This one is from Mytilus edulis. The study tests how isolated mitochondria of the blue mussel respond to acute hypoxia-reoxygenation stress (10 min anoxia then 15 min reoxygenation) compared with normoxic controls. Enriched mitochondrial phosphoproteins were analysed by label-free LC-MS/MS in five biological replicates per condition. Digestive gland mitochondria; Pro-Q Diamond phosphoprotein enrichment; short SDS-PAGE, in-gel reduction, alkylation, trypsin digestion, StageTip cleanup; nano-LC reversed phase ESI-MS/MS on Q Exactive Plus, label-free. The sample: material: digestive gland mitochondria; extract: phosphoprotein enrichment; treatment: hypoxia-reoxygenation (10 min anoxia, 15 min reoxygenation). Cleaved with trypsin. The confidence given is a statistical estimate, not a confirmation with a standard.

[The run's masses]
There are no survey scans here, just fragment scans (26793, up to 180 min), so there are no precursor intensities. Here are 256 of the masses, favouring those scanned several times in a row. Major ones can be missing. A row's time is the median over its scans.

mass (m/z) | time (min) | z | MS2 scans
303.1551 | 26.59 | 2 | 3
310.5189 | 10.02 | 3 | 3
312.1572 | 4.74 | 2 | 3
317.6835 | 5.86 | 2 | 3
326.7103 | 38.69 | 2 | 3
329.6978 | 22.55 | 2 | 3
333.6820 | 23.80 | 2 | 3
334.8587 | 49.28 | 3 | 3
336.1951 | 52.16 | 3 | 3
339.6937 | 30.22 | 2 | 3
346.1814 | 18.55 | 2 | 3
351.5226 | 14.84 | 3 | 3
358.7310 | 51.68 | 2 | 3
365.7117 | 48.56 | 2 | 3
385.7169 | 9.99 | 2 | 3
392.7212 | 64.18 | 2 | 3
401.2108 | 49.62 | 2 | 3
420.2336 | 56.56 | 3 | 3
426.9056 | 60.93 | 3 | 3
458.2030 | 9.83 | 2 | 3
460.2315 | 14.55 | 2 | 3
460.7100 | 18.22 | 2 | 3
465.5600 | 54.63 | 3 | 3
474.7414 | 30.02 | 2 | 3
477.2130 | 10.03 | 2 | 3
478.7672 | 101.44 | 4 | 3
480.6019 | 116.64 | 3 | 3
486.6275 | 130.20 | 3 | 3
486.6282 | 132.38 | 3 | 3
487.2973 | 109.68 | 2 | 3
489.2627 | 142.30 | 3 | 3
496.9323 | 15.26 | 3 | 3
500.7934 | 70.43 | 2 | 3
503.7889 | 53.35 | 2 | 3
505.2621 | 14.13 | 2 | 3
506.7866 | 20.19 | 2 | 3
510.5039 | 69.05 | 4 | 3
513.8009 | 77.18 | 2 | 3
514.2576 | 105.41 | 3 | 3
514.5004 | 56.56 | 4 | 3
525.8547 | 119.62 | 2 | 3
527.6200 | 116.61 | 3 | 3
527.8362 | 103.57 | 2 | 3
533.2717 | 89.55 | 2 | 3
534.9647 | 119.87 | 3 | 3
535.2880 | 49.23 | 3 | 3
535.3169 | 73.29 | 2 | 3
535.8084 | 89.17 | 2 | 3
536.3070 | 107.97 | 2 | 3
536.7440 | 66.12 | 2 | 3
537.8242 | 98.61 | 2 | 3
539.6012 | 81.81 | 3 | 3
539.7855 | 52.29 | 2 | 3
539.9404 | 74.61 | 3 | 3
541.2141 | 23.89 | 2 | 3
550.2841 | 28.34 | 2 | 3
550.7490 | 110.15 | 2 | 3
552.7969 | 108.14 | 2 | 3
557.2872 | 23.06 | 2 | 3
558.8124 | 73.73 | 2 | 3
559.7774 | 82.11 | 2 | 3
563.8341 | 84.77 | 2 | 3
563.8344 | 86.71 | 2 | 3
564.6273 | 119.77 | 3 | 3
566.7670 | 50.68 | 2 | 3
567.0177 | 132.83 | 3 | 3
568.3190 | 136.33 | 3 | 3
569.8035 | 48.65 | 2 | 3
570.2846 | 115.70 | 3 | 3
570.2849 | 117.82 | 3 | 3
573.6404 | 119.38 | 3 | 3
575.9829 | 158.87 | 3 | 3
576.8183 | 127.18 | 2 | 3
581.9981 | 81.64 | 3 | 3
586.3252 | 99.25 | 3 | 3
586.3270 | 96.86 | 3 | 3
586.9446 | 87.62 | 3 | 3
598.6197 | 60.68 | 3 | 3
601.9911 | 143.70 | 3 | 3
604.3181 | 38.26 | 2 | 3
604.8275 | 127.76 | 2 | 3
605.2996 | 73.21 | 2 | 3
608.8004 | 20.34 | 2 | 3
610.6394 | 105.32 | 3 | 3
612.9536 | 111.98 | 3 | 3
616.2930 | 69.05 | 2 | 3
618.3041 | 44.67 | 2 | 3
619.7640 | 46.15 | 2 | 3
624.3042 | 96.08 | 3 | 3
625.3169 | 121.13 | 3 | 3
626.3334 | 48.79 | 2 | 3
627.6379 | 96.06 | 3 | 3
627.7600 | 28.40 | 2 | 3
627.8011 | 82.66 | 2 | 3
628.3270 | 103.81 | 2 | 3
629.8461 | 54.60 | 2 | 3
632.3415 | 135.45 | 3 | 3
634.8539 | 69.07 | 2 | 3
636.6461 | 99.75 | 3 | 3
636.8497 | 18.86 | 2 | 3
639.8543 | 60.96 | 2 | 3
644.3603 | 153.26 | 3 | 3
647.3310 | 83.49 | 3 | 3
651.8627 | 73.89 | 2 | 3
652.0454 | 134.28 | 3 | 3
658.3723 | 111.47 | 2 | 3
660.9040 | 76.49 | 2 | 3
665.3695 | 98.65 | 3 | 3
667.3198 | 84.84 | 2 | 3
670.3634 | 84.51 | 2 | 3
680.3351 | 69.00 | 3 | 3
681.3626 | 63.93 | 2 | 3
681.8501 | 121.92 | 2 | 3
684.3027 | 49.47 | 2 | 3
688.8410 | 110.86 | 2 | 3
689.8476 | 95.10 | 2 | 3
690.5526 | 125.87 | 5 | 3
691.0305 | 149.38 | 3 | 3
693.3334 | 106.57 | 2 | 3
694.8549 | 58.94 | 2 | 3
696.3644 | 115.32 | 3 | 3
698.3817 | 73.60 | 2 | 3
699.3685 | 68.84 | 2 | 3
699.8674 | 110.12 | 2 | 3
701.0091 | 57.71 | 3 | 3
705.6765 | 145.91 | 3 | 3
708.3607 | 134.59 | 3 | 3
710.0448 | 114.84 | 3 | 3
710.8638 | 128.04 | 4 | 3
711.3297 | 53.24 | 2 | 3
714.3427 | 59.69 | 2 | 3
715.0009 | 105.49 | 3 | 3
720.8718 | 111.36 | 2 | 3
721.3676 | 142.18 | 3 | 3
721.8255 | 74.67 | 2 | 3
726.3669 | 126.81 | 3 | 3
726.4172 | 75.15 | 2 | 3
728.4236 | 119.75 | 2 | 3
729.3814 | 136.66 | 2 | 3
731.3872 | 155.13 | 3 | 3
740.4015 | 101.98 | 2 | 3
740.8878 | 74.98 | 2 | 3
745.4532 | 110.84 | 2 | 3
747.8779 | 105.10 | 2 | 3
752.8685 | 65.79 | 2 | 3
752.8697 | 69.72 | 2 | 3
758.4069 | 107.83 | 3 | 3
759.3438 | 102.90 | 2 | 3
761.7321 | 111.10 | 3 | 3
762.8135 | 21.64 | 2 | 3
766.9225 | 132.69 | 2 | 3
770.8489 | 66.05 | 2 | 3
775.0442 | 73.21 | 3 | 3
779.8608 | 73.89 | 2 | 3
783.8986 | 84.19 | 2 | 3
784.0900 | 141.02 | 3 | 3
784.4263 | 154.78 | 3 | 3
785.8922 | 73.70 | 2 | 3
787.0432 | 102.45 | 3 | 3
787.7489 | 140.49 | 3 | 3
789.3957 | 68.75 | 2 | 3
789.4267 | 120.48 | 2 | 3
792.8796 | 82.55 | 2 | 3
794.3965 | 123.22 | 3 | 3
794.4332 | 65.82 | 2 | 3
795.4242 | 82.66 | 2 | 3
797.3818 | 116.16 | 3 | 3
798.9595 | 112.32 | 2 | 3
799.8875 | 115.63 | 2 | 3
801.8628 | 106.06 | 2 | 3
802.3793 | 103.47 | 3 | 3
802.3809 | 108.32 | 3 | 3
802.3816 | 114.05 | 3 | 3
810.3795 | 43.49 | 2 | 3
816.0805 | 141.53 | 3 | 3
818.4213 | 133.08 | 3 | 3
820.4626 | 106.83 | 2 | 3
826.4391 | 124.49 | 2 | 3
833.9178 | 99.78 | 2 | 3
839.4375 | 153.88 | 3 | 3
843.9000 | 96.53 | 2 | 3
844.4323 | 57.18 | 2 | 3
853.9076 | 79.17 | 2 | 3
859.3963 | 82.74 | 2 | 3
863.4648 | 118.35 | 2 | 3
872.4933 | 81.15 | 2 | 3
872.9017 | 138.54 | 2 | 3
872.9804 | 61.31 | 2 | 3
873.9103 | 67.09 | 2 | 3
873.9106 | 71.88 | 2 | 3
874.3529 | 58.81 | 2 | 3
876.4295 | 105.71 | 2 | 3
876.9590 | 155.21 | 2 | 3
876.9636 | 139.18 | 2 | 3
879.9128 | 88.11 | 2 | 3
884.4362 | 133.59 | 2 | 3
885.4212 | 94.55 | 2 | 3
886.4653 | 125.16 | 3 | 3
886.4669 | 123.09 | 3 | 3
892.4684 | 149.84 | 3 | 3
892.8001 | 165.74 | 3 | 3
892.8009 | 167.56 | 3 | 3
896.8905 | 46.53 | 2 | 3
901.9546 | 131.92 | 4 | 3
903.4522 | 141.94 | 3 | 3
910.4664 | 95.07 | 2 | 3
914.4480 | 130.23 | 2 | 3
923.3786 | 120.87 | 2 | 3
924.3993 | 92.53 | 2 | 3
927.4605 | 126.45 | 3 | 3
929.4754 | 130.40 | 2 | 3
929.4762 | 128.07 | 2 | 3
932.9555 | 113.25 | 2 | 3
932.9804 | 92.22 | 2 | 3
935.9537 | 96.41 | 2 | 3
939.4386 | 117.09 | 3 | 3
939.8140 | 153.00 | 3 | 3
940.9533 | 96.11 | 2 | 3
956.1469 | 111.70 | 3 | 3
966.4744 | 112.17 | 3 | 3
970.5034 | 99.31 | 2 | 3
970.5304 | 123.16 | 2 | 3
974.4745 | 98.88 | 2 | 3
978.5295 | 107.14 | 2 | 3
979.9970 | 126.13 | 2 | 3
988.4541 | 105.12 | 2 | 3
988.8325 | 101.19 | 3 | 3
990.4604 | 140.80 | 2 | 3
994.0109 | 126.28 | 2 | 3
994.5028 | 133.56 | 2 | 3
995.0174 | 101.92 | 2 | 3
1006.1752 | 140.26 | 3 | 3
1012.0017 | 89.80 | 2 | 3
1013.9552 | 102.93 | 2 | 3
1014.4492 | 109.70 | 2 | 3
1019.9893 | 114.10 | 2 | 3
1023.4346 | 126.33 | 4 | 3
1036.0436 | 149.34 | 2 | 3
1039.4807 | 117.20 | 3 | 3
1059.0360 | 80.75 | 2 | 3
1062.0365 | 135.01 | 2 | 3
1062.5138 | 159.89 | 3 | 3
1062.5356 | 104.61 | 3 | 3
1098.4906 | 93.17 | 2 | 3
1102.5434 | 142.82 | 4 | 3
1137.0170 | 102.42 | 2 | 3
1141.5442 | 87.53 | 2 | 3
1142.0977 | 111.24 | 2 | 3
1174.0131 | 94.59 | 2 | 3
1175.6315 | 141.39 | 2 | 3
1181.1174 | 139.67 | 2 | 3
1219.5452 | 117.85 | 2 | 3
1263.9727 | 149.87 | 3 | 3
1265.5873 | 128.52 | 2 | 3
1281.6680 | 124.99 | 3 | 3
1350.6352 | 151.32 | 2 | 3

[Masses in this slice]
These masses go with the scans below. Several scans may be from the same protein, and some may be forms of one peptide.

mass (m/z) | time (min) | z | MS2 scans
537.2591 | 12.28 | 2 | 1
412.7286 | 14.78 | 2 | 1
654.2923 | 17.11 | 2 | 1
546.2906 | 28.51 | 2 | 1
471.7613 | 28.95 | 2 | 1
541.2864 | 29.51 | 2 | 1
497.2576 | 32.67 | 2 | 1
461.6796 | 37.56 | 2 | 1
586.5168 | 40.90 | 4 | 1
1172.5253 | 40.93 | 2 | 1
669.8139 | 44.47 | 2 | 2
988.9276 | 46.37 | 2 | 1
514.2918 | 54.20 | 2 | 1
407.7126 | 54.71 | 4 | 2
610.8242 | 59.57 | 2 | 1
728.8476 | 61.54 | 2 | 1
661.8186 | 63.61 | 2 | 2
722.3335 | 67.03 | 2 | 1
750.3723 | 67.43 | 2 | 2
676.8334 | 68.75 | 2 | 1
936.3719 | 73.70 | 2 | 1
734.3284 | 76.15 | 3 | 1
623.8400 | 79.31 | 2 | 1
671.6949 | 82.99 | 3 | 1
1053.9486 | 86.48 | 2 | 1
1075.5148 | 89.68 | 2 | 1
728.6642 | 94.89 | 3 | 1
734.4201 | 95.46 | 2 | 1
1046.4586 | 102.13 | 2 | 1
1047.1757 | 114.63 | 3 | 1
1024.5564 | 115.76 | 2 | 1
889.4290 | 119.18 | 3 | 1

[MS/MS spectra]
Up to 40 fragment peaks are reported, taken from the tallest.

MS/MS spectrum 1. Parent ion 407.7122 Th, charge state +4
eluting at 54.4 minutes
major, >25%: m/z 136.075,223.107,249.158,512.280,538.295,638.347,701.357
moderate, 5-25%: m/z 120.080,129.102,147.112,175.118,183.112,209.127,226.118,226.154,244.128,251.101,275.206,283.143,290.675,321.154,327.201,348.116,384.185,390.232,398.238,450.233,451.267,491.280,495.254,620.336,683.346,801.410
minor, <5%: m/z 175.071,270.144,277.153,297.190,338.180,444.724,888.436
Candidate peptides:
- KPTANLDSYFTDKK (0.99)
From: CANX (MEDL_52461, A0A8S3U3S3)
Fragment assignments: 147.11 (y1), 275.21 (y2), 390.23 (y3), 491.28 (y4), 638.35 (y5), 801.41 (y6), 888.44 (y7), 444.72 (y7++), 226.15 (b2), 327.20 (b3), 398.24 (b4), 512.28 (b5), 129.10 (y1-H2O), 620.34 (y5-H2O), 209.13 (b2-NH3), 495.25 (b5-NH3), 223.11 (internal-SY-CO), 244.13 (internal-DK), 251.10 (internal-SY), 270.14 (internal-PTA), 384.19 (internal-PTAN), 120.08 (immonium F), 136.08 (immonium Y)

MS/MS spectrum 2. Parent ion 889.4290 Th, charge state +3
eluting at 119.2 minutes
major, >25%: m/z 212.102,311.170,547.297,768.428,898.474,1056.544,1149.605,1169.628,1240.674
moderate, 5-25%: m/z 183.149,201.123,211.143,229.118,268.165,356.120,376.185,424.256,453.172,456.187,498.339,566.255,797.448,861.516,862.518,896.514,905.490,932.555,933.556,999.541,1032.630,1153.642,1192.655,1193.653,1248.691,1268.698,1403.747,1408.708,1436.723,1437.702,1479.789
Candidate peptides:
- GSNNPLGIESGTMC[+57.0215]VPFHPFYTIK (0.60)
From: Cytochrome b (CYTB, A0A2U8XIS1), if the peptide is right
Fragment assignments: 768.43 (y6), 905.49 (y7), 1149.61 (y9), 1248.69 (y10), 1408.71 (y11), 356.12 (b4-NH3), 453.17 (b5-NH3), 566.26 (b6-NH3), 268.17 (internal-PLG)

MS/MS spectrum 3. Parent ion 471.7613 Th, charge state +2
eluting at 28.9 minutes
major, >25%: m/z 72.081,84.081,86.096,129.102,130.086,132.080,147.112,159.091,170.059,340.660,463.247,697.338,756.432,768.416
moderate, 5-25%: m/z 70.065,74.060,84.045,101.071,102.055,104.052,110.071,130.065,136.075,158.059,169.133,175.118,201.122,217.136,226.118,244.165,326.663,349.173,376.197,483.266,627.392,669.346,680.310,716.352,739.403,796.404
Candidate peptides:
- WERPQVK (0.98)
From: CANX (MEDL_52461, A0A8S3U3S3)
Fragment assignments: 147.11 (y1), 627.39 (y5), 756.43 (y6), 697.34 (b5), 349.17 (b5++), 796.40 (b6), 129.10 (y1-H2O), 130.09 (y1-NH3), 739.40 (y6-NH3), 680.31 (b5-NH3), 340.66 (b5-NH3++), 669.35 (a5), 768.42 (a6), 463.25 (prec-NH3++), 226.12 (internal-PQ), 70.07 (immonium P), 72.08 (immonium V), 84.05 (immonium E-H2O), 84.08 (immonium K-NH3), 101.07 (immonium Q), 102.06 (immonium E), 159.09 (immonium W)

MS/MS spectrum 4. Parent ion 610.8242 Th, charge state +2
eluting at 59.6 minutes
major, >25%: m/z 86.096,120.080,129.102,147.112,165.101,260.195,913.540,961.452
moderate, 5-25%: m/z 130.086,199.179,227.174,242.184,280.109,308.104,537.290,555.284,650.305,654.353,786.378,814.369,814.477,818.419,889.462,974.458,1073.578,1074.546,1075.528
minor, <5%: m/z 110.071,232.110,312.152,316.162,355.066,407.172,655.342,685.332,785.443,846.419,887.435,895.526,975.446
Candidate peptides:
- FC[+57.0215]VSRPVDLK (0.99)
From: Cytochrome b (CYTB, A0A2U8XIS1)
Fragment assignments: 147.11 (y1), 260.20 (y2), 814.48 (y7), 913.54 (y8), 1073.58 (y9), 537.29 (y9++), 308.10 (b2), 407.17 (b3), 650.31 (b5), 846.42 (b7), 961.45 (b8), 1074.55 (b9), 129.10 (y1-H2O), 130.09 (y1-NH3), 242.18 (y2-H2O), 895.53 (y8-H2O), 280.11 (a2), 312.15 (internal-PVD), 86.10 (immonium L/I), 120.08 (immonium F)

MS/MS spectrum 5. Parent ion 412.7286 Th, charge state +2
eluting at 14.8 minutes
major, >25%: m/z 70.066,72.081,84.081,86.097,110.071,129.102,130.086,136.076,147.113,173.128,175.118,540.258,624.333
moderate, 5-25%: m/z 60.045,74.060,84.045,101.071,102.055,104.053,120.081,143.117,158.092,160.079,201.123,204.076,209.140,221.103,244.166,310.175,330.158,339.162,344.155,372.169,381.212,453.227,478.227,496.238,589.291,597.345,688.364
Candidate peptides:
- SIKDAYK (0.98)
From: Mitochondria-eating protein (MEDL_34499, A0A8S3SQH1)
Fragment assignments: 147.11 (y1), 310.18 (y2), 381.21 (y3), 496.24 (y4), 624.33 (y5), 201.12 (b2), 129.10 (y1-H2O), 130.09 (y1-NH3), 478.23 (y4-H2O), 60.05 (a1), 173.13 (a2), 84.08 (immonium K-NH3), 86.10 (immonium L/I), 136.08 (immonium Y)

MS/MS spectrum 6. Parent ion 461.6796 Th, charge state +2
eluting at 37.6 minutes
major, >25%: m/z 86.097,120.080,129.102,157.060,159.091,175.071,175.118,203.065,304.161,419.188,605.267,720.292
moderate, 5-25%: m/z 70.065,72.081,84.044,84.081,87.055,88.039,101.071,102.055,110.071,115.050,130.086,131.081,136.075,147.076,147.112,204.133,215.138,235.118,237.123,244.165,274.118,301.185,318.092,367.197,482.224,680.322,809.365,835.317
Candidate peptides:
- SDDWDER (0.99)
From: CANX (MEDL_52461, A0A8S3U3S3)
Fragment assignments: 175.12 (y1), 304.16 (y2), 419.19 (y3), 605.27 (y4), 720.29 (y5), 835.32 (y6), 203.07 (b2), 318.09 (b3), 175.07 (a2), 84.04 (immonium E-H2O), 88.04 (immonium D), 102.06 (immonium E), 159.09 (immonium W)

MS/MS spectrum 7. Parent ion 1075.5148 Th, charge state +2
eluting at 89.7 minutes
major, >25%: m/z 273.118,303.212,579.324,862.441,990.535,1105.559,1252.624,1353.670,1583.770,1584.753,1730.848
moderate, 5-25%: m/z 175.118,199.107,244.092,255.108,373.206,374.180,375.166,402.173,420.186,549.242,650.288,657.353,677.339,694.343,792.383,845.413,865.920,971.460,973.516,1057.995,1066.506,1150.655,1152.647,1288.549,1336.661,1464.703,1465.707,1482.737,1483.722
Candidate peptides:
- GNTFFTETFDKPADFEKR (0.99)
From: CANX (MEDL_52461, A0A8S3U3S3)
Fragment assignments: 175.12 (y1), 303.21 (y2), 579.32 (y4), 694.34 (y5), 862.44 (y7), 990.54 (y8), 1105.56 (y9), 1252.62 (y10), 1353.67 (y11), 677.34 (y11++), 1482.74 (y12), 1583.77 (y13), 792.38 (y13++), 1730.85 (y14), 865.92 (y14++), 273.12 (b3), 420.19 (b4), 845.41 (y7-NH3), 973.52 (y8-NH3), 1336.66 (y11-NH3), 1464.70 (y12-H2O), 1465.71 (y12-NH3), 255.11 (b3-H2O), 402.17 (b4-H2O), 549.24 (b5-H2O), 650.29 (b6-H2O), 1066.51 (prec-H2O++)

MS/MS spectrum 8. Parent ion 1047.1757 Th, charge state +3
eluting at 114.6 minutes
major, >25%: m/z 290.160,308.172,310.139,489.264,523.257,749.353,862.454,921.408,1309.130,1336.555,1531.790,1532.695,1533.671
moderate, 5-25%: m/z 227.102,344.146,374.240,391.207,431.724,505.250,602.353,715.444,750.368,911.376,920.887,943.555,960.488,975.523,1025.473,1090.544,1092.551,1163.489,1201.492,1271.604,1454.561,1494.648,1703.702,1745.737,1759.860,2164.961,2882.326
Candidate peptides:
- HAVTNPEILDEC[+57.0215]DIDDETKEVLIDNIK via the M+1 peak (0.99)
From: Eukaryotic translation initiation factor 2 subunit 1 (MEDL_47404, A0A8S3TTB9)
Fragment assignments: 374.24 (y3), 489.26 (y4), 602.35 (y5), 715.44 (y6), 943.56 (y8), 1531.79 (y13), 308.17 (b3), 523.26 (b5), 749.35 (b7), 862.45 (b8), 431.72 (b8++), 975.52 (b9), 1090.54 (b10), 1494.65 (b13), 290.16 (b3-H2O), 391.21 (b4-H2O), 505.25 (b5-H2O), 227.10 (internal-PE), 344.15 (internal-DID)

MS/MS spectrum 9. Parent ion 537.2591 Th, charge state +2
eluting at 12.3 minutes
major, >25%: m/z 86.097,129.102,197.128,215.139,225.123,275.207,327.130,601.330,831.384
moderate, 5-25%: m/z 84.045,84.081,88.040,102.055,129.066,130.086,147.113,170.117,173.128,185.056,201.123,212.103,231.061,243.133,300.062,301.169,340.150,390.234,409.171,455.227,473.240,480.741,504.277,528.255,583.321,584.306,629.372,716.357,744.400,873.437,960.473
Candidate peptides:
- EIDDPNDKK (0.99)
From: CANX (MEDL_52461, A0A8S3U3S3)
Fragment assignments: 147.11 (y1), 275.21 (y2), 390.23 (y3), 504.28 (y4), 601.33 (y5), 301.17 (y5++), 716.36 (y6), 831.38 (y7), 243.13 (b2), 129.10 (y1-H2O), 130.09 (y1-NH3), 583.32 (y5-H2O), 584.31 (y5-NH3), 225.12 (b2-H2O), 340.15 (b3-H2O), 102.06 (a1), 215.14 (a2), 528.26 (prec-H2O++), 212.10 (internal-PN), 231.06 (internal-DD), 327.13 (internal-DPN), 455.23 (internal-PNDK), 84.05 (immonium E-H2O), 84.08 (immonium K-NH3), 86.10 (immonium L/I), 88.04 (immonium D)

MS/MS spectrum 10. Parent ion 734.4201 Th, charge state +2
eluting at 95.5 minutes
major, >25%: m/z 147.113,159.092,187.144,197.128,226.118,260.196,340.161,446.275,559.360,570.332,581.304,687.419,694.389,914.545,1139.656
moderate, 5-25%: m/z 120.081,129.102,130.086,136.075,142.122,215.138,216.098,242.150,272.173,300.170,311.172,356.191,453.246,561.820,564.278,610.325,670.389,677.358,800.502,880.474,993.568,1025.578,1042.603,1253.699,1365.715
Candidate peptides:
- ITNPQNLQIWLK (0.99)
From: Oxaloacetate tautomerase FAHD1, mitochondrial (MEDL_37561, A0A8S3T1B3)
Fragment assignments: 147.11 (y1), 260.20 (y2), 446.28 (y3), 559.36 (y4), 687.42 (y5), 800.50 (y6), 914.55 (y7), 1042.60 (y8), 1139.66 (y9), 570.33 (y9++), 1253.70 (y10), 215.14 (b2), 129.10 (y1-H2O), 130.09 (y1-NH3), 670.39 (y5-NH3), 1025.58 (y8-NH3), 561.82 (y9-NH3++), 197.13 (b2-H2O), 311.17 (b3-H2O), 187.14 (a2), 216.10 (internal-TN), 226.12 (internal-PQ), 242.15 (internal-LQ), 272.17 (internal-IW-CO), 300.17 (internal-IW), 340.16 (internal-NPQ), 356.19 (internal-QNL), 453.25 (internal-PQNL), 581.30 (internal-PQNLQ), 694.39 (internal-PQNLQI), 159.09 (immonium W)

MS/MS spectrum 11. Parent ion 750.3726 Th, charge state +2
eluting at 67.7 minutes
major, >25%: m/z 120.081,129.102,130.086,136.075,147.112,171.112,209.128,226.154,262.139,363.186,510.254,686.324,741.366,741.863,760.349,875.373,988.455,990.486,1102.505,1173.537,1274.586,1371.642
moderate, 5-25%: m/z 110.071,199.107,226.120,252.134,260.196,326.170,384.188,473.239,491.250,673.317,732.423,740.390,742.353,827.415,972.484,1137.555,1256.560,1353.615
Compared with scan 1, this peptide measures about 128.09 Da lighter. Shared peaks include scan 1's b2 and y1. Shifted by that mass: scan 1's y3 to 262.14 (y2 here), y4 to 363.19 (y3 here), y5 to 510.25 (y4 here), y6 to 673.32 (y5 here), y7 to 760.35 (y6 here).
Candidate peptides:
- KPTANLDSYFTDK (0.99)
From: CANX (MEDL_52461, A0A8S3U3S3)
Fragment assignments: 147.11 (y1), 262.14 (y2), 363.19 (y3), 510.25 (y4), 673.32 (y5), 760.35 (y6), 875.37 (y7), 988.46 (y8), 1102.51 (y9), 1173.54 (y10), 1274.59 (y11), 1371.64 (y12), 686.32 (y12++), 226.15 (b2), 740.39 (b7), 990.49 (b9), 1137.56 (b10), 129.10 (y1-H2O), 130.09 (y1-NH3), 209.13 (b2-NH3), 972.48 (b9-H2O), 741.37 (prec-H2O++), 741.86 (prec-NH3++), 171.11 (internal-PT-CO), 199.11 (internal-PT), 384.19 (internal-PTAN), 120.08 (immonium F), 136.08 (immonium Y)

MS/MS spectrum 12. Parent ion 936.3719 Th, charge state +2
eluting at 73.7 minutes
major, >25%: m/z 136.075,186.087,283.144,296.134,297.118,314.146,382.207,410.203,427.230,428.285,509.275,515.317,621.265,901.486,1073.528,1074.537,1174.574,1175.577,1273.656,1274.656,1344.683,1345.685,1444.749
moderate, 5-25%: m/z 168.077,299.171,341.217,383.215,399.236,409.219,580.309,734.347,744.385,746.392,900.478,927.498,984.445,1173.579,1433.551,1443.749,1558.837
Candidate peptides:
- YFQC[+57.0215]C[+57.0215]ESYIENC[+57.0215]AK (0.90)
From: Mitochondria-eating protein (MEDL_34499, A0A8S3SQH1)
Fragment assignments: 621.27 (y5), 734.35 (y6), 984.45 (y8), 1433.55 (y11), 283.14 (a2), 136.08 (immonium Y)
Probably mixed in: QGQIVAVTGDGVNDSPALK (2+, m/z 934.99): 186.09 (b2), 314.15 (b3), 427.23 (b4), 428.29 (y4), 515.32 (y5), 744.39 (y7), 900.48 (y9), 1173.58 (y12)

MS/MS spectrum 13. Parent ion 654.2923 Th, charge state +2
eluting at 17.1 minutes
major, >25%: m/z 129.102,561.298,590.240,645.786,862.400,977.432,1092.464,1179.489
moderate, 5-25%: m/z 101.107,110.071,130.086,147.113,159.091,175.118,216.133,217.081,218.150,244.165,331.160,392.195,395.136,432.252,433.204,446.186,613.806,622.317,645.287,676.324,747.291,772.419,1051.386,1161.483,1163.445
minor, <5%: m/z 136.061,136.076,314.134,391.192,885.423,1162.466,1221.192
Candidate peptides:
- KSDDWDEREK (0.90)
From: CANX (MEDL_52461, A0A8S3U3S3)
Fragment assignments: 147.11 (y1), 432.25 (y3), 561.30 (y4), 676.32 (y5), 862.40 (y6), 977.43 (y7), 1092.46 (y8), 1179.49 (y9), 590.24 (y9++), 216.13 (b2), 331.16 (b3), 446.19 (b4), 747.29 (b6), 1161.48 (b9), 129.10 (y1-H2O), 130.09 (y1-NH3), 1162.47 (y9-NH3), 314.13 (b3-NH3), 101.11 (a1), 645.29 (prec-H2O++), 645.79 (prec-NH3++), 159.09 (immonium W)

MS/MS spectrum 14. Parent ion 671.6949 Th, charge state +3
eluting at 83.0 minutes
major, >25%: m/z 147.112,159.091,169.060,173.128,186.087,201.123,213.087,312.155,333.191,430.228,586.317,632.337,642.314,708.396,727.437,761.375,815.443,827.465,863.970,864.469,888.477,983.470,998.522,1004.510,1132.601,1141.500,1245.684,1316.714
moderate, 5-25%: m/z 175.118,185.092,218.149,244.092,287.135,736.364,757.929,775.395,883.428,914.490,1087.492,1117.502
Candidate peptides:
- ANTPDVVALKDKELGEWK (0.99)
From: Cytochrome c oxidase subunit 4 (MEDL_21120, A0A8S3RP45)
Fragment assignments: 147.11 (y1), 333.19 (y2), 632.34 (y5), 761.38 (y6), 1004.51 (y8), 1132.60 (y9), 1245.68 (y10), 1316.71 (y11), 708.40 (y12++), 757.93 (y13++), 815.44 (y14++), 863.97 (y15++), 914.49 (y16++), 186.09 (b2), 287.14 (b3), 169.06 (b2-NH3), 185.09 (internal-PD-CO), 213.09 (internal-PD), 312.16 (internal-PDV), 159.09 (immonium W), 864.47 (y15++ M+1)

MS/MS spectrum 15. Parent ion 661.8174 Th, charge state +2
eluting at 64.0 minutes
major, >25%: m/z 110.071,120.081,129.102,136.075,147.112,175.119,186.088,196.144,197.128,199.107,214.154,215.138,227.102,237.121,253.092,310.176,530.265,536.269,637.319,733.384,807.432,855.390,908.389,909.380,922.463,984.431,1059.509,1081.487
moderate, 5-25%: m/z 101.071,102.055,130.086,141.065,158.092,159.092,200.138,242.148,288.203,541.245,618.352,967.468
Candidate peptides:
- QLPESMTPEYK (0.99)
From: Cytochrome c oxidase subunit 4 (MEDL_21120, A0A8S3RP45)
Fragment assignments: 147.11 (y1), 310.18 (y2), 536.27 (y4), 637.32 (y5), 855.39 (y7), 984.43 (y8), 1081.49 (y9), 541.25 (y9++), 242.15 (b2), 129.10 (y1-H2O), 130.09 (y1-NH3), 101.07 (a1), 214.15 (a2), 102.06 (immonium E), 136.08 (immonium Y)

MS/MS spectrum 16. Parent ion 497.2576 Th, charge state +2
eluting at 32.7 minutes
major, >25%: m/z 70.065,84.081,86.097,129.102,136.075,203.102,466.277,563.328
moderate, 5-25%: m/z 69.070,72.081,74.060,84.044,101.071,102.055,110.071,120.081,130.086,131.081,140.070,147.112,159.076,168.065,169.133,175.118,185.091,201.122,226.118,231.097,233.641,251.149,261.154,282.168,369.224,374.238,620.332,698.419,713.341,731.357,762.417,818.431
Candidate peptides:
- TEGM[+15.9949]ALLNK via the M+1 peak (0.65)
From: Eukaryotic translation initiation factor 2 subunit 1 (MEDL_47404, A0A8S3TTB9), if the peptide is right
Fragment assignments: 147.11 (y1), 261.15 (y2), 374.24 (y3), 762.42 (y7), 231.10 (b2), 129.10 (y1-H2O), 130.09 (y1-NH3), 698.42 (y7-CH4SO), 74.06 (a1), 203.10 (a2), 84.04 (immonium E-H2O), 84.08 (immonium K-NH3), 86.10 (immonium L/I), 102.06 (immonium E)

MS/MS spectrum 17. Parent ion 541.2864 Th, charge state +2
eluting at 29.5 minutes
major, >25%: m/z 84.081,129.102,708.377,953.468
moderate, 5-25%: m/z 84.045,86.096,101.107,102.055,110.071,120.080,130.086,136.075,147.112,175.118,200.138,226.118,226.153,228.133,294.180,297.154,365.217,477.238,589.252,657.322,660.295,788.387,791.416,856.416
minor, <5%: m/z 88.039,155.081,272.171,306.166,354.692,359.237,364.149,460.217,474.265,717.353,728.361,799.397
Candidate peptides:
- KPGAAYEAFK (0.99)
From: Eukaryotic translation initiation factor 2 subunit 1 (MEDL_47404, A0A8S3TTB9)
Fragment assignments: 147.11 (y1), 294.18 (y2), 365.22 (y3), 657.32 (y5), 728.36 (y6), 799.40 (y7), 856.42 (y8), 953.47 (y9), 477.24 (y9++), 226.15 (b2), 717.35 (b7), 788.39 (b8), 129.10 (y1-H2O), 130.09 (y1-NH3), 101.11 (a1), 226.12 (internal-PGA), 297.15 (internal-PGAA), 364.15 (internal-AYE), 460.22 (internal-PGAAY), 84.05 (immonium E-H2O), 84.08 (immonium K-NH3), 102.06 (immonium E), 120.08 (immonium F), 136.08 (immonium Y)

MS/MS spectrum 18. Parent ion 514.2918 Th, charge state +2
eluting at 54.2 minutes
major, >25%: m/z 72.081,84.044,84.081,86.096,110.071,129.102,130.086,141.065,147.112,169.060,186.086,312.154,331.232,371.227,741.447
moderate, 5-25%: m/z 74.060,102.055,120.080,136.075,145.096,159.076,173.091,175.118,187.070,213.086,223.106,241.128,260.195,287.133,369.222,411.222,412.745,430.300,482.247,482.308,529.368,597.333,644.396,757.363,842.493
Compared with scan 14, the neutral mass is about 985.49 Da lighter. Recurring here: that scan's b2, b3 and y1. Shifted by that mass, divided by the ion's charge: that scan's y10 to 260.20 (y2 here), y15++ to 371.23 (y7++ here).
Candidate peptides:
- ANTPDVVALK (0.99)
From: Cytochrome c oxidase subunit 4 (MEDL_21120, A0A8S3RP45)
Fragment assignments: 147.11 (y1), 260.20 (y2), 331.23 (y3), 430.30 (y4), 529.37 (y5), 644.40 (y6), 741.45 (y7), 371.23 (y7++), 842.49 (y8), 186.09 (b2), 287.13 (b3), 129.10 (y1-H2O), 130.09 (y1-NH3), 412.75 (y8-H2O++), 169.06 (b2-NH3), 213.09 (internal-PD), 312.15 (internal-PDV), 411.22 (internal-PDVV), 72.08 (immonium V), 74.06 (immonium T), 84.08 (immonium K-NH3), 86.10 (immonium L/I)

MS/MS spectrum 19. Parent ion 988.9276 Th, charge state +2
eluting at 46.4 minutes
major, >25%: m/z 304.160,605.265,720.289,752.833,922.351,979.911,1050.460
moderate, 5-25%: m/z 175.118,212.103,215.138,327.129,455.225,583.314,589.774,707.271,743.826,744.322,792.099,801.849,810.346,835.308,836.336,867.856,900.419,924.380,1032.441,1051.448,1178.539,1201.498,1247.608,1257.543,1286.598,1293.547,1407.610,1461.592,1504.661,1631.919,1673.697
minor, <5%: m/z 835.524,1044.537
Relative to scan 9, the neutral mass is about 903.34 Da heavier. Moved by the same mass, divided by the ion's charge: that scan's y2 to 1178.54 (y9 here), y4 to 1407.61 (y11 here), y5 to 1504.66 (y12 here), y5++ to 752.83 (y12++ here).
Candidate peptides:
- EIDDPNDKKSDDWDER (0.99)
From: CANX (MEDL_52461, A0A8S3U3S3)
Fragment assignments: 175.12 (y1), 304.16 (y2), 605.27 (y4), 720.29 (y5), 922.35 (y7), 1178.54 (y9), 589.77 (y9++), 1407.61 (y11), 1504.66 (y12), 752.83 (y12++), 810.35 (y13++), 867.86 (y14++), 1257.54 (b11), 1673.70 (b14), 1032.44 (y8-H2O), 743.83 (y12-H2O++), 744.32 (y12-NH3++), 215.14 (a2), 979.91 (prec-H2O++), 212.10 (internal-PN), 327.13 (internal-DPN), 455.23 (internal-PNDK), 583.31 (internal-PNDKK)

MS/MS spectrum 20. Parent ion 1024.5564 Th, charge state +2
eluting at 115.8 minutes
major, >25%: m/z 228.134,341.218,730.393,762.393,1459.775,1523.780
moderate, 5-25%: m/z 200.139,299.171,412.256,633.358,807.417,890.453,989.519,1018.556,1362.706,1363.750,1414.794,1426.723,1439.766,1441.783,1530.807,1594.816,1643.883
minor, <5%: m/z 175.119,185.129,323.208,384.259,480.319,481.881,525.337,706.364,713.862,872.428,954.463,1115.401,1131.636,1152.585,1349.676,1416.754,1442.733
Candidate peptides:
- INLIAPPLYVM[+15.9949]TTSTLER (0.99)
From: Eukaryotic translation initiation factor 2 subunit 1 (MEDL_47404, A0A8S3TTB9)
Fragment assignments: 175.12 (y1), 706.36 (y6), 807.42 (y7), 954.46 (y8), 1426.72 (y12), 713.86 (y12++), 1523.78 (y13), 762.39 (y13++), 1594.82 (y14), 228.13 (b2), 341.22 (b3), 525.34 (b5), 1530.81 (b14), 890.45 (y8-CH4SO), 989.52 (y9-CH4SO), 1152.59 (y10-CH4SO), 1459.78 (y13-CH4SO), 730.39 (y13-CH4SO++), 323.21 (b3-H2O), 200.14 (a2), 185.13 (internal-IA), 412.26 (internal-NLIA)

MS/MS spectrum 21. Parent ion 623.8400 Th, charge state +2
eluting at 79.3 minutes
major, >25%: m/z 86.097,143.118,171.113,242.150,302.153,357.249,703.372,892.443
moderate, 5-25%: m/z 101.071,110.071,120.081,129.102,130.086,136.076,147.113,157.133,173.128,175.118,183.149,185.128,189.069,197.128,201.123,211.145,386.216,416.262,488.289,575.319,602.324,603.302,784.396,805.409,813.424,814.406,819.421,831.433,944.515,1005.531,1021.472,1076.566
Candidate peptides:
- GLALSTESMPIK (0.99)
From: Eukaryotic translation initiation factor 2 subunit 1 (MEDL_47404, A0A8S3TTB9)
Fragment assignments: 147.11 (y1), 357.25 (y3), 488.29 (y4), 575.32 (y5), 805.41 (y7), 892.44 (y8), 1005.53 (y9), 1076.57 (y10), 171.11 (b2), 242.15 (b3), 129.10 (y1-H2O), 130.09 (y1-NH3), 143.12 (a2), 157.13 (internal-LA-CO), 173.13 (internal-LS-CO), 183.15 (internal-PI-CO), 185.13 (internal-LA), 201.12 (internal-LS), 211.15 (internal-PI), 86.10 (immonium L/I)

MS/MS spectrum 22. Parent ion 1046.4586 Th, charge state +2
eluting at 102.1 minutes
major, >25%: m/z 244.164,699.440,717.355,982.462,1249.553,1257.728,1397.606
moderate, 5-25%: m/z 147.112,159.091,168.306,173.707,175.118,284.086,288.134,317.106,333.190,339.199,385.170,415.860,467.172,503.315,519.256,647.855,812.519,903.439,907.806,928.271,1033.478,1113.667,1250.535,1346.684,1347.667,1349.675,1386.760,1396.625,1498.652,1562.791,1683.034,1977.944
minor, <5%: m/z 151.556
Candidate peptides:
- ASFC[+57.0215]QTFSEMNAPTGEWK via the M+1 peak (0.85)
From: Cytochrome c oxidase subunit 4 (MEDL_21120, A0A8S3RP45)
Fragment assignments: 147.11 (y1), 333.19 (y2), 519.26 (y4), 717.36 (y6), 1033.48 (y9), 1249.55 (y11), 1396.63 (y12), 288.13 (b3-H2O), 385.17 (internal-PTGE), 159.09 (immonium W)

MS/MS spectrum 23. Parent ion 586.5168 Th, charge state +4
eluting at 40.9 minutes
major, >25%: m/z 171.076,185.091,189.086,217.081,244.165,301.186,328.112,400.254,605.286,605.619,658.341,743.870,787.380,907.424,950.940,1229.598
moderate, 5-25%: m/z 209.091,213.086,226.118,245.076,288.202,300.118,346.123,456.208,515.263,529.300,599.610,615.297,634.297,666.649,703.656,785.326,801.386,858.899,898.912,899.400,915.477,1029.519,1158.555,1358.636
Candidate peptides:
- TDEPSPDDKEAENKEEEVGPK (0.99)
From: CANX (MEDL_52461, A0A8S3U3S3)
Fragment assignments: 244.17 (y2), 301.19 (y3), 400.25 (y4), 529.30 (y5), 658.34 (y6), 787.38 (y7), 915.48 (y8), 1029.52 (y9), 515.26 (y9++), 1158.56 (y10), 1229.60 (y11), 615.30 (y11++), 1358.64 (y12), 743.87 (y13++), 801.39 (y14++), 858.90 (y15++), 907.42 (y16++), 605.29 (y16+++), 950.94 (y17++), 634.30 (y17+++), 666.65 (y18+++), 217.08 (b2), 346.12 (b3), 898.91 (y16-NH3++), 328.11 (b3-H2O), 189.09 (a2), 185.09 (internal-PS), 213.09 (internal-PD), 245.08 (internal-DE), 300.12 (internal-SPD), 456.21 (internal-PDDK), 605.62 (y16+++ M+1)

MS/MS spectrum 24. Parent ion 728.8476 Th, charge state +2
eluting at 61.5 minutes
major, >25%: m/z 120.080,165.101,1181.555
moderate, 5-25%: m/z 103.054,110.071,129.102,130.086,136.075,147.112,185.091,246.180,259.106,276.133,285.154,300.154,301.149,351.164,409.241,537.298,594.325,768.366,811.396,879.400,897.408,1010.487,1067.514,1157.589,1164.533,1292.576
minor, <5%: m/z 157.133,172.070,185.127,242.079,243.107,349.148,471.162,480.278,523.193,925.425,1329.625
Candidate peptides:
- FQNGLEC[+71.0371]GGAYVK (0.90)
From: CANX (MEDL_52461, A0A8S3U3S3)
Fragment assignments: 147.11 (y1), 246.18 (y2), 409.24 (y3), 480.28 (y4), 537.30 (y5), 594.33 (y6), 768.37 (y7), 897.41 (y8), 1010.49 (y9), 1067.51 (y10), 1181.56 (y11), 276.13 (b2), 129.10 (y1-H2O), 130.09 (y1-NH3), 879.40 (y8-H2O), 1164.53 (y11-NH3), 259.11 (b2-NH3), 1292.58 (b12-H2O), 172.07 (internal-NG), 243.11 (internal-QN), 285.15 (internal-NGL), 300.15 (internal-GLE), 349.15 (internal-GGAY), 120.08 (immonium F), 136.08 (immonium Y)

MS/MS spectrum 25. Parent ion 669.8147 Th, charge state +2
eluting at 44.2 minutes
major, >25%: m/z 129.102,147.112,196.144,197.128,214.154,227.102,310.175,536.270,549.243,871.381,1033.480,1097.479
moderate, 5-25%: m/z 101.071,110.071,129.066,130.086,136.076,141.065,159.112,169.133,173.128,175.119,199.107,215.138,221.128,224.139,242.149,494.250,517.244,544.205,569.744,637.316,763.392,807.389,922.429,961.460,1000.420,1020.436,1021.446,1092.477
Relative to scan 15, the neutral mass is about 15.99 Da heavier. Shared peaks include that scan's b2, y1, y2, y4 and y5. Moved by the same mass, divided by the ion's charge: scan 15's y7 to 871.38, y8 to 1000.42, y9 to 1097.48, y9++ to 549.24.
Candidate peptides:
- QLPESM[+15.9949]TPEYK (0.99)
From: Cytochrome c oxidase subunit 4 (MEDL_21120, A0A8S3RP45)
Fragment assignments: 147.11 (y1), 310.18 (y2), 536.27 (y4), 637.32 (y5), 871.38 (y7), 1000.42 (y8), 1097.48 (y9), 549.24 (y9++), 242.15 (b2), 129.10 (y1-H2O), 130.09 (y1-NH3), 807.39 (y7-CH4SO), 1033.48 (y9-CH4SO), 517.24 (y9-CH4SO++), 224.14 (b2-H2O), 101.07 (a1), 214.15 (a2), 199.11 (internal-TP), 227.10 (internal-PE), 136.08 (immonium Y)

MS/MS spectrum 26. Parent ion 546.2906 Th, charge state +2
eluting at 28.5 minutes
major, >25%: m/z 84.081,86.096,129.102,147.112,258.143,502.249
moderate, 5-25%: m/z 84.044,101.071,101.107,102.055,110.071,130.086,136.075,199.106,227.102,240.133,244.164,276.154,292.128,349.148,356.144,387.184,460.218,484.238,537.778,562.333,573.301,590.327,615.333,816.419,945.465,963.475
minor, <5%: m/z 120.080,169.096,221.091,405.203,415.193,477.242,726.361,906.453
Candidate peptides:
- KGYQIPEEK (0.99)
From: Oxaloacetate tautomerase FAHD1, mitochondrial (MEDL_37561, A0A8S3T1B3)
Fragment assignments: 147.11 (y1), 276.15 (y2), 502.25 (y4), 615.33 (y5), 906.45 (y7), 963.48 (y8), 477.24 (b4), 590.33 (b5), 816.42 (b7), 945.47 (b8), 129.10 (y1-H2O), 130.09 (y1-NH3), 258.14 (y2-H2O), 387.18 (y3-H2O), 484.24 (y4-H2O), 726.36 (y6-NH3), 169.10 (b2-NH3), 460.22 (b4-NH3), 573.30 (b5-NH3), 101.11 (a1), 562.33 (a5), 537.78 (prec-NH3++), 199.11 (internal-PE-CO), 221.09 (internal-GY), 227.10 (internal-PE), 292.13 (internal-YQ), 349.15 (internal-GYQ), 356.14 (internal-PEE), 84.04 (immonium E-H2O), 84.08 (immonium K-NH3), 86.10 (immonium L/I), 101.07 (immonium Q), 102.06 (immonium E), 136.08 (immonium Y)

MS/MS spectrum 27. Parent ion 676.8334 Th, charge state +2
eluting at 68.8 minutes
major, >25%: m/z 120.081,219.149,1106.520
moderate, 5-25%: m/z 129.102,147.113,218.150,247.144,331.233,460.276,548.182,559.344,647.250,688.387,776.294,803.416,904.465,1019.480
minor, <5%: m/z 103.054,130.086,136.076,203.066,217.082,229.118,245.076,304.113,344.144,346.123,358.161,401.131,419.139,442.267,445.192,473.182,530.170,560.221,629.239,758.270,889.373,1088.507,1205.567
Candidate peptides:
- FVSDTDEVELAK (0.99)
From: Eukaryotic translation initiation factor 2 subunit 1 (MEDL_47404, A0A8S3TTB9)
Fragment assignments: 147.11 (y1), 218.15 (y2), 331.23 (y3), 460.28 (y4), 559.34 (y5), 688.39 (y6), 803.42 (y7), 904.47 (y8), 1019.48 (y9), 1106.52 (y10), 247.14 (b2), 129.10 (y1-H2O), 130.09 (y1-NH3), 442.27 (y4-H2O), 1088.51 (y10-H2O), 219.15 (a2), 203.07 (internal-SD), 217.08 (internal-DT), 229.12 (internal-EV), 245.08 (internal-DE), 304.11 (internal-SDT), 344.14 (internal-DEV), 346.12 (internal-TDE), 358.16 (internal-EVE), 419.14 (internal-SDTD), 445.19 (internal-TDEV), 120.08 (immonium F)

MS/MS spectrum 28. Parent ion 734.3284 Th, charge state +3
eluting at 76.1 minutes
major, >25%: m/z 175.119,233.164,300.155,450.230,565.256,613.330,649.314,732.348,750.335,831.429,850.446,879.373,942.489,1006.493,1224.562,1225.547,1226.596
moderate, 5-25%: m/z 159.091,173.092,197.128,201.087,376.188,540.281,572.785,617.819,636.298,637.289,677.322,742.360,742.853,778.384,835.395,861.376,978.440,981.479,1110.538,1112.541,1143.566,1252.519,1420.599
Candidate peptides:
- EATNDDAWGPHGSLM[+15.9949]NEIAR via the M+1 peak (0.80)
- EATN[+0.9840]DDAWGPHGSLM[+15.9949]NEIAR (0.05)
From: Epsin-1,ENTH domain-containing protein C794.11c,Epsin,ENTH domain-containing protein 1,Epsin-2,Epsin-3,Clathrin interactor 1 (MEDL_34640, A0A8S3SKC7)
Fragment assignments, assuming the first: 175.12 (y1), 1006.49 (y9), 1143.57 (y10), 649.31 (y12++), 742.36 (y13++), 835.40 (y15++), 201.09 (b2), 732.35 (y6-NH3), 173.09 (a2), 159.09 (immonium W)

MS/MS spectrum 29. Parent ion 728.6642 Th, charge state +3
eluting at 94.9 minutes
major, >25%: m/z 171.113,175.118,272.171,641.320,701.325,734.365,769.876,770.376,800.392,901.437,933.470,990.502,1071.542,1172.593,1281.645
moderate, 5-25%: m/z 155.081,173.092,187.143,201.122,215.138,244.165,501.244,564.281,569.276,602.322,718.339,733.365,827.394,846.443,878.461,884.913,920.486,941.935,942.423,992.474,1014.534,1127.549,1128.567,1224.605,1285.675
Candidate peptides:
- EATNDDAWGPHGSLMNEIAR (0.99)
From: Epsin-1,ENTH domain-containing protein C794.11c,Epsin,ENTH domain-containing protein 1,Epsin-2,Epsin-3,Clathrin interactor 1 (MEDL_34640, A0A8S3SKC7)
Fragment assignments: 175.12 (y1), 602.32 (y5), 733.37 (y6), 846.44 (y7), 933.47 (y8), 990.50 (y9), 1127.55 (y10), 564.28 (y10++), 1224.61 (y11), 1281.65 (y12), 641.32 (y12++), 734.37 (y13++), 769.88 (y14++), 827.39 (y15++), 884.91 (y16++), 941.94 (y17++), 173.09 (a2), 155.08 (internal-GP), 201.12 (internal-SL), 770.38 (y14++ M+1)

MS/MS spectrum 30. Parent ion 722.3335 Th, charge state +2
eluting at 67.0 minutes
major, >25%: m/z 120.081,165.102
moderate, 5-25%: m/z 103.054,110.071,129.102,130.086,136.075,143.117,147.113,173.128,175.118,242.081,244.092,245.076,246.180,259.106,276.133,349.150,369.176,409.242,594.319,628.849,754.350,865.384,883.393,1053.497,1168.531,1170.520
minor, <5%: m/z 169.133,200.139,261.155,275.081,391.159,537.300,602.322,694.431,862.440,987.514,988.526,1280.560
Against scan 24, this peptide measures about 13.03 Da lighter. Shared peaks include scan 24's b2, y1, y2, y3, y5 and y6. Shifted by that mass: scan 24's y11 to 1168.53.
Candidate peptides:
- FQN[+0.9840]GLEC[+57.0215]GGAYVK (0.90)
From: CANX (MEDL_52461, A0A8S3U3S3)
Fragment assignments: 147.11 (y1), 246.18 (y2), 409.24 (y3), 537.30 (y5), 594.32 (y6), 754.35 (y7), 883.39 (y8), 1053.50 (y10), 1168.53 (y11), 276.13 (b2), 391.16 (b3), 129.10 (y1-H2O), 130.09 (y1-NH3), 865.38 (y8-H2O), 259.11 (b2-NH3), 244.09 (internal-QN[+0.9840]), 275.08 (internal-C[+57.0215]GG), 349.15 (internal-GGAY), 120.08 (immonium F), 136.08 (immonium Y)

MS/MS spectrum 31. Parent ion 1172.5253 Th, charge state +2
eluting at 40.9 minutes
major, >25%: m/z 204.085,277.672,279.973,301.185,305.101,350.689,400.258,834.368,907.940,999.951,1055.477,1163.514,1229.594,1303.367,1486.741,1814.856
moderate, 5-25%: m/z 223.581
Candidate peptides:
- TDEPSPDDKEAENKEEEVGPK via the M+1 peak (0.55)
From: CANX (MEDL_52461, A0A8S3U3S3), if the peptide is right
Fragment assignments: 301.19 (y3), 400.26 (y4), 1229.59 (y11), 1486.74 (y13), 1055.48 (y19-NH3++), 834.37 (b15-H2O++), 1163.51 (prec-NH3++)

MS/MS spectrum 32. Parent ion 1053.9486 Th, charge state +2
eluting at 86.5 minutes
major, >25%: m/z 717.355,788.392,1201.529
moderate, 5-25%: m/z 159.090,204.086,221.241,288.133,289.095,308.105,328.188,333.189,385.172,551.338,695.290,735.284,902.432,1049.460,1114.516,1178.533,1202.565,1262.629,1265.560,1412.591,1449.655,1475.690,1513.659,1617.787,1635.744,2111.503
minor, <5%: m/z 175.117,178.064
Candidate peptides:
- ASFC[+57.0215]QTFSEM[+15.9949]NAPTGEWK (0.99)
From: Cytochrome c oxidase subunit 4 (MEDL_21120, A0A8S3RP45)
Fragment assignments: 333.19 (y2), 717.36 (y6), 788.39 (y7), 902.43 (y8), 1049.46 (y9), 1178.53 (y10), 1265.56 (y11), 1412.59 (y12), 1513.66 (y13), 695.29 (b6), 1114.52 (y10-CH4SO), 1449.66 (y13-CH4SO), 288.13 (b3-H2O), 289.10 (internal-C[+57.0215]Q), 308.11 (internal-FC[+57.0215]), 385.17 (internal-PTGE), 159.09 (immonium W)

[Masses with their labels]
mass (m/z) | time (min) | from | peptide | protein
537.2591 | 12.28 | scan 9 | EIDDPNDKK | CANX (A0A8S3U3S3)
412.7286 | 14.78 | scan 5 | SIKDAYK | Mitochondria-eating protein (A0A8S3SQH1)
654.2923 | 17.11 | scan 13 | KSDDWDEREK | CANX (A0A8S3U3S3)
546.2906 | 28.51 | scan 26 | KGYQIPEEK | Oxaloacetate tautomerase FAHD1, mitochondrial (A0A8S3T1B3)
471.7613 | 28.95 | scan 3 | WERPQVK | CANX (A0A8S3U3S3)
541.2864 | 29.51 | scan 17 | KPGAAYEAFK | Eukaryotic translation initiation factor 2 subunit 1 (A0A8S3TTB9)
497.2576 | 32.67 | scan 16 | TEGM[+15.9949]ALLNK via the M+1 peak (uncertain) | Eukaryotic translation initiation factor 2 subunit 1 (A0A8S3TTB9), if the peptide is right
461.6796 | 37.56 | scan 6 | SDDWDER | CANX (A0A8S3U3S3)
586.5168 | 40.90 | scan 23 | TDEPSPDDKEAENKEEEVGPK | CANX (A0A8S3U3S3)
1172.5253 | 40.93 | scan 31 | TDEPSPDDKEAENKEEEVGPK via the M+1 peak (uncertain) | CANX (A0A8S3U3S3), if the peptide is right
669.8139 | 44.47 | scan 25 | QLPESM[+15.9949]TPEYK | Cytochrome c oxidase subunit 4 (A0A8S3RP45)
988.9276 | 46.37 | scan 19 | EIDDPNDKKSDDWDER | CANX (A0A8S3U3S3)
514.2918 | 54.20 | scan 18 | ANTPDVVALK | Cytochrome c oxidase subunit 4 (A0A8S3RP45)
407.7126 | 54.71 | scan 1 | KPTANLDSYFTDKK | CANX (A0A8S3U3S3)
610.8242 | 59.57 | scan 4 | FC[+57.0215]VSRPVDLK | CYTB
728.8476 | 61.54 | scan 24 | FQNGLEC[+71.0371]GGAYVK | CANX (A0A8S3U3S3)
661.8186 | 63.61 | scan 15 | QLPESMTPEYK | Cytochrome c oxidase subunit 4 (A0A8S3RP45)
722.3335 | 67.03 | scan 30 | FQN[+0.9840]GLEC[+57.0215]GGAYVK | CANX (A0A8S3U3S3)
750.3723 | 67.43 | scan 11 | KPTANLDSYFTDK | CANX (A0A8S3U3S3)
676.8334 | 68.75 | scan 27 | FVSDTDEVELAK | Eukaryotic translation initiation factor 2 subunit 1 (A0A8S3TTB9)
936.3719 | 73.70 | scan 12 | YFQC[+57.0215]C[+57.0215]ESYIENC[+57.0215]AK | Mitochondria-eating protein (A0A8S3SQH1)
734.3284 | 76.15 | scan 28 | EATNDDAWGPHGSLM[+15.9949]NEIAR via the M+1 peak (uncertain) | Epsin-1,ENTH domain-containing protein C794.11c,Epsin,ENTH domain-containing protein 1,Epsin-2,Epsin-3,Clathrin interactor 1 (A0A8S3SKC7)
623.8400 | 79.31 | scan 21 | GLALSTESMPIK | Eukaryotic translation initiation factor 2 subunit 1 (A0A8S3TTB9)
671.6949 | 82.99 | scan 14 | ANTPDVVALKDKELGEWK | Cytochrome c oxidase subunit 4 (A0A8S3RP45)
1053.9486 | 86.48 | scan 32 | ASFC[+57.0215]QTFSEM[+15.9949]NAPTGEWK | Cytochrome c oxidase subunit 4 (A0A8S3RP45)
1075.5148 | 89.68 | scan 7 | GNTFFTETFDKPADFEKR | CANX (A0A8S3U3S3)
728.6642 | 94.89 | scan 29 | EATNDDAWGPHGSLMNEIAR | Epsin-1,ENTH domain-containing protein C794.11c,Epsin,ENTH domain-containing protein 1,Epsin-2,Epsin-3,Clathrin interactor 1 (A0A8S3SKC7)
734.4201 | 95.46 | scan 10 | ITNPQNLQIWLK | Oxaloacetate tautomerase FAHD1, mitochondrial (A0A8S3T1B3)
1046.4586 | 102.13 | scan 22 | ASFC[+57.0215]QTFSEMNAPTGEWK via the M+1 peak | Cytochrome c oxidase subunit 4 (A0A8S3RP45)
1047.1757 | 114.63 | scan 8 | HAVTNPEILDEC[+57.0215]DIDDETKEVLIDNIK via the M+1 peak | Eukaryotic translation initiation factor 2 subunit 1 (A0A8S3TTB9)
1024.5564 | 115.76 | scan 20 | INLIAPPLYVM[+15.9949]TTSTLER | Eukaryotic translation initiation factor 2 subunit 1 (A0A8S3TTB9)
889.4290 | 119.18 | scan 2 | GSNNPLGIESGTMC[+57.0215]VPFHPFYTIK (uncertain) | CYTB, if the peptide is right

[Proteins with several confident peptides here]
- Scans 1, 3, 6, 7, 9, 11, 13, 19, 23, 24 and 30: 10 peptides of CANX (MEDL_52461, A0A8S3U3S3). These scans cover residues 57-74, 165-177, 232-245, 286-303, 380-386 and 529-549 of its 605 residues. Scan 31 may belong here too.
- Scans 5 and 12: 2 peptides of Mitochondria-eating protein (MEDL_34499, A0A8S3SQH1). These scans cover residues 286-292 and 319-332 of its 398 residues.
- Scans 8, 17, 20, 21 and 27: 5 peptides of Eukaryotic translation initiation factor 2 subunit 1 (MEDL_47404, A0A8S3TTB9). These scans cover residues 124-160, 194-223 and 256-267 of its 309 residues. Scan 16 may belong here too.
- Scans 10 and 26: 2 peptides of Oxaloacetate tautomerase FAHD1, mitochondrial (MEDL_37561, A0A8S3T1B3). These scans cover residues 77-85 and 136-147 of its 218 residues.
- Scans 14, 15, 18, 22, 25 and 32: 4 peptides of Cytochrome c oxidase subunit 4 (MEDL_21120, A0A8S3RP45). These scans cover residues 82-99, 112-129 and 157-167 of its 202 residues.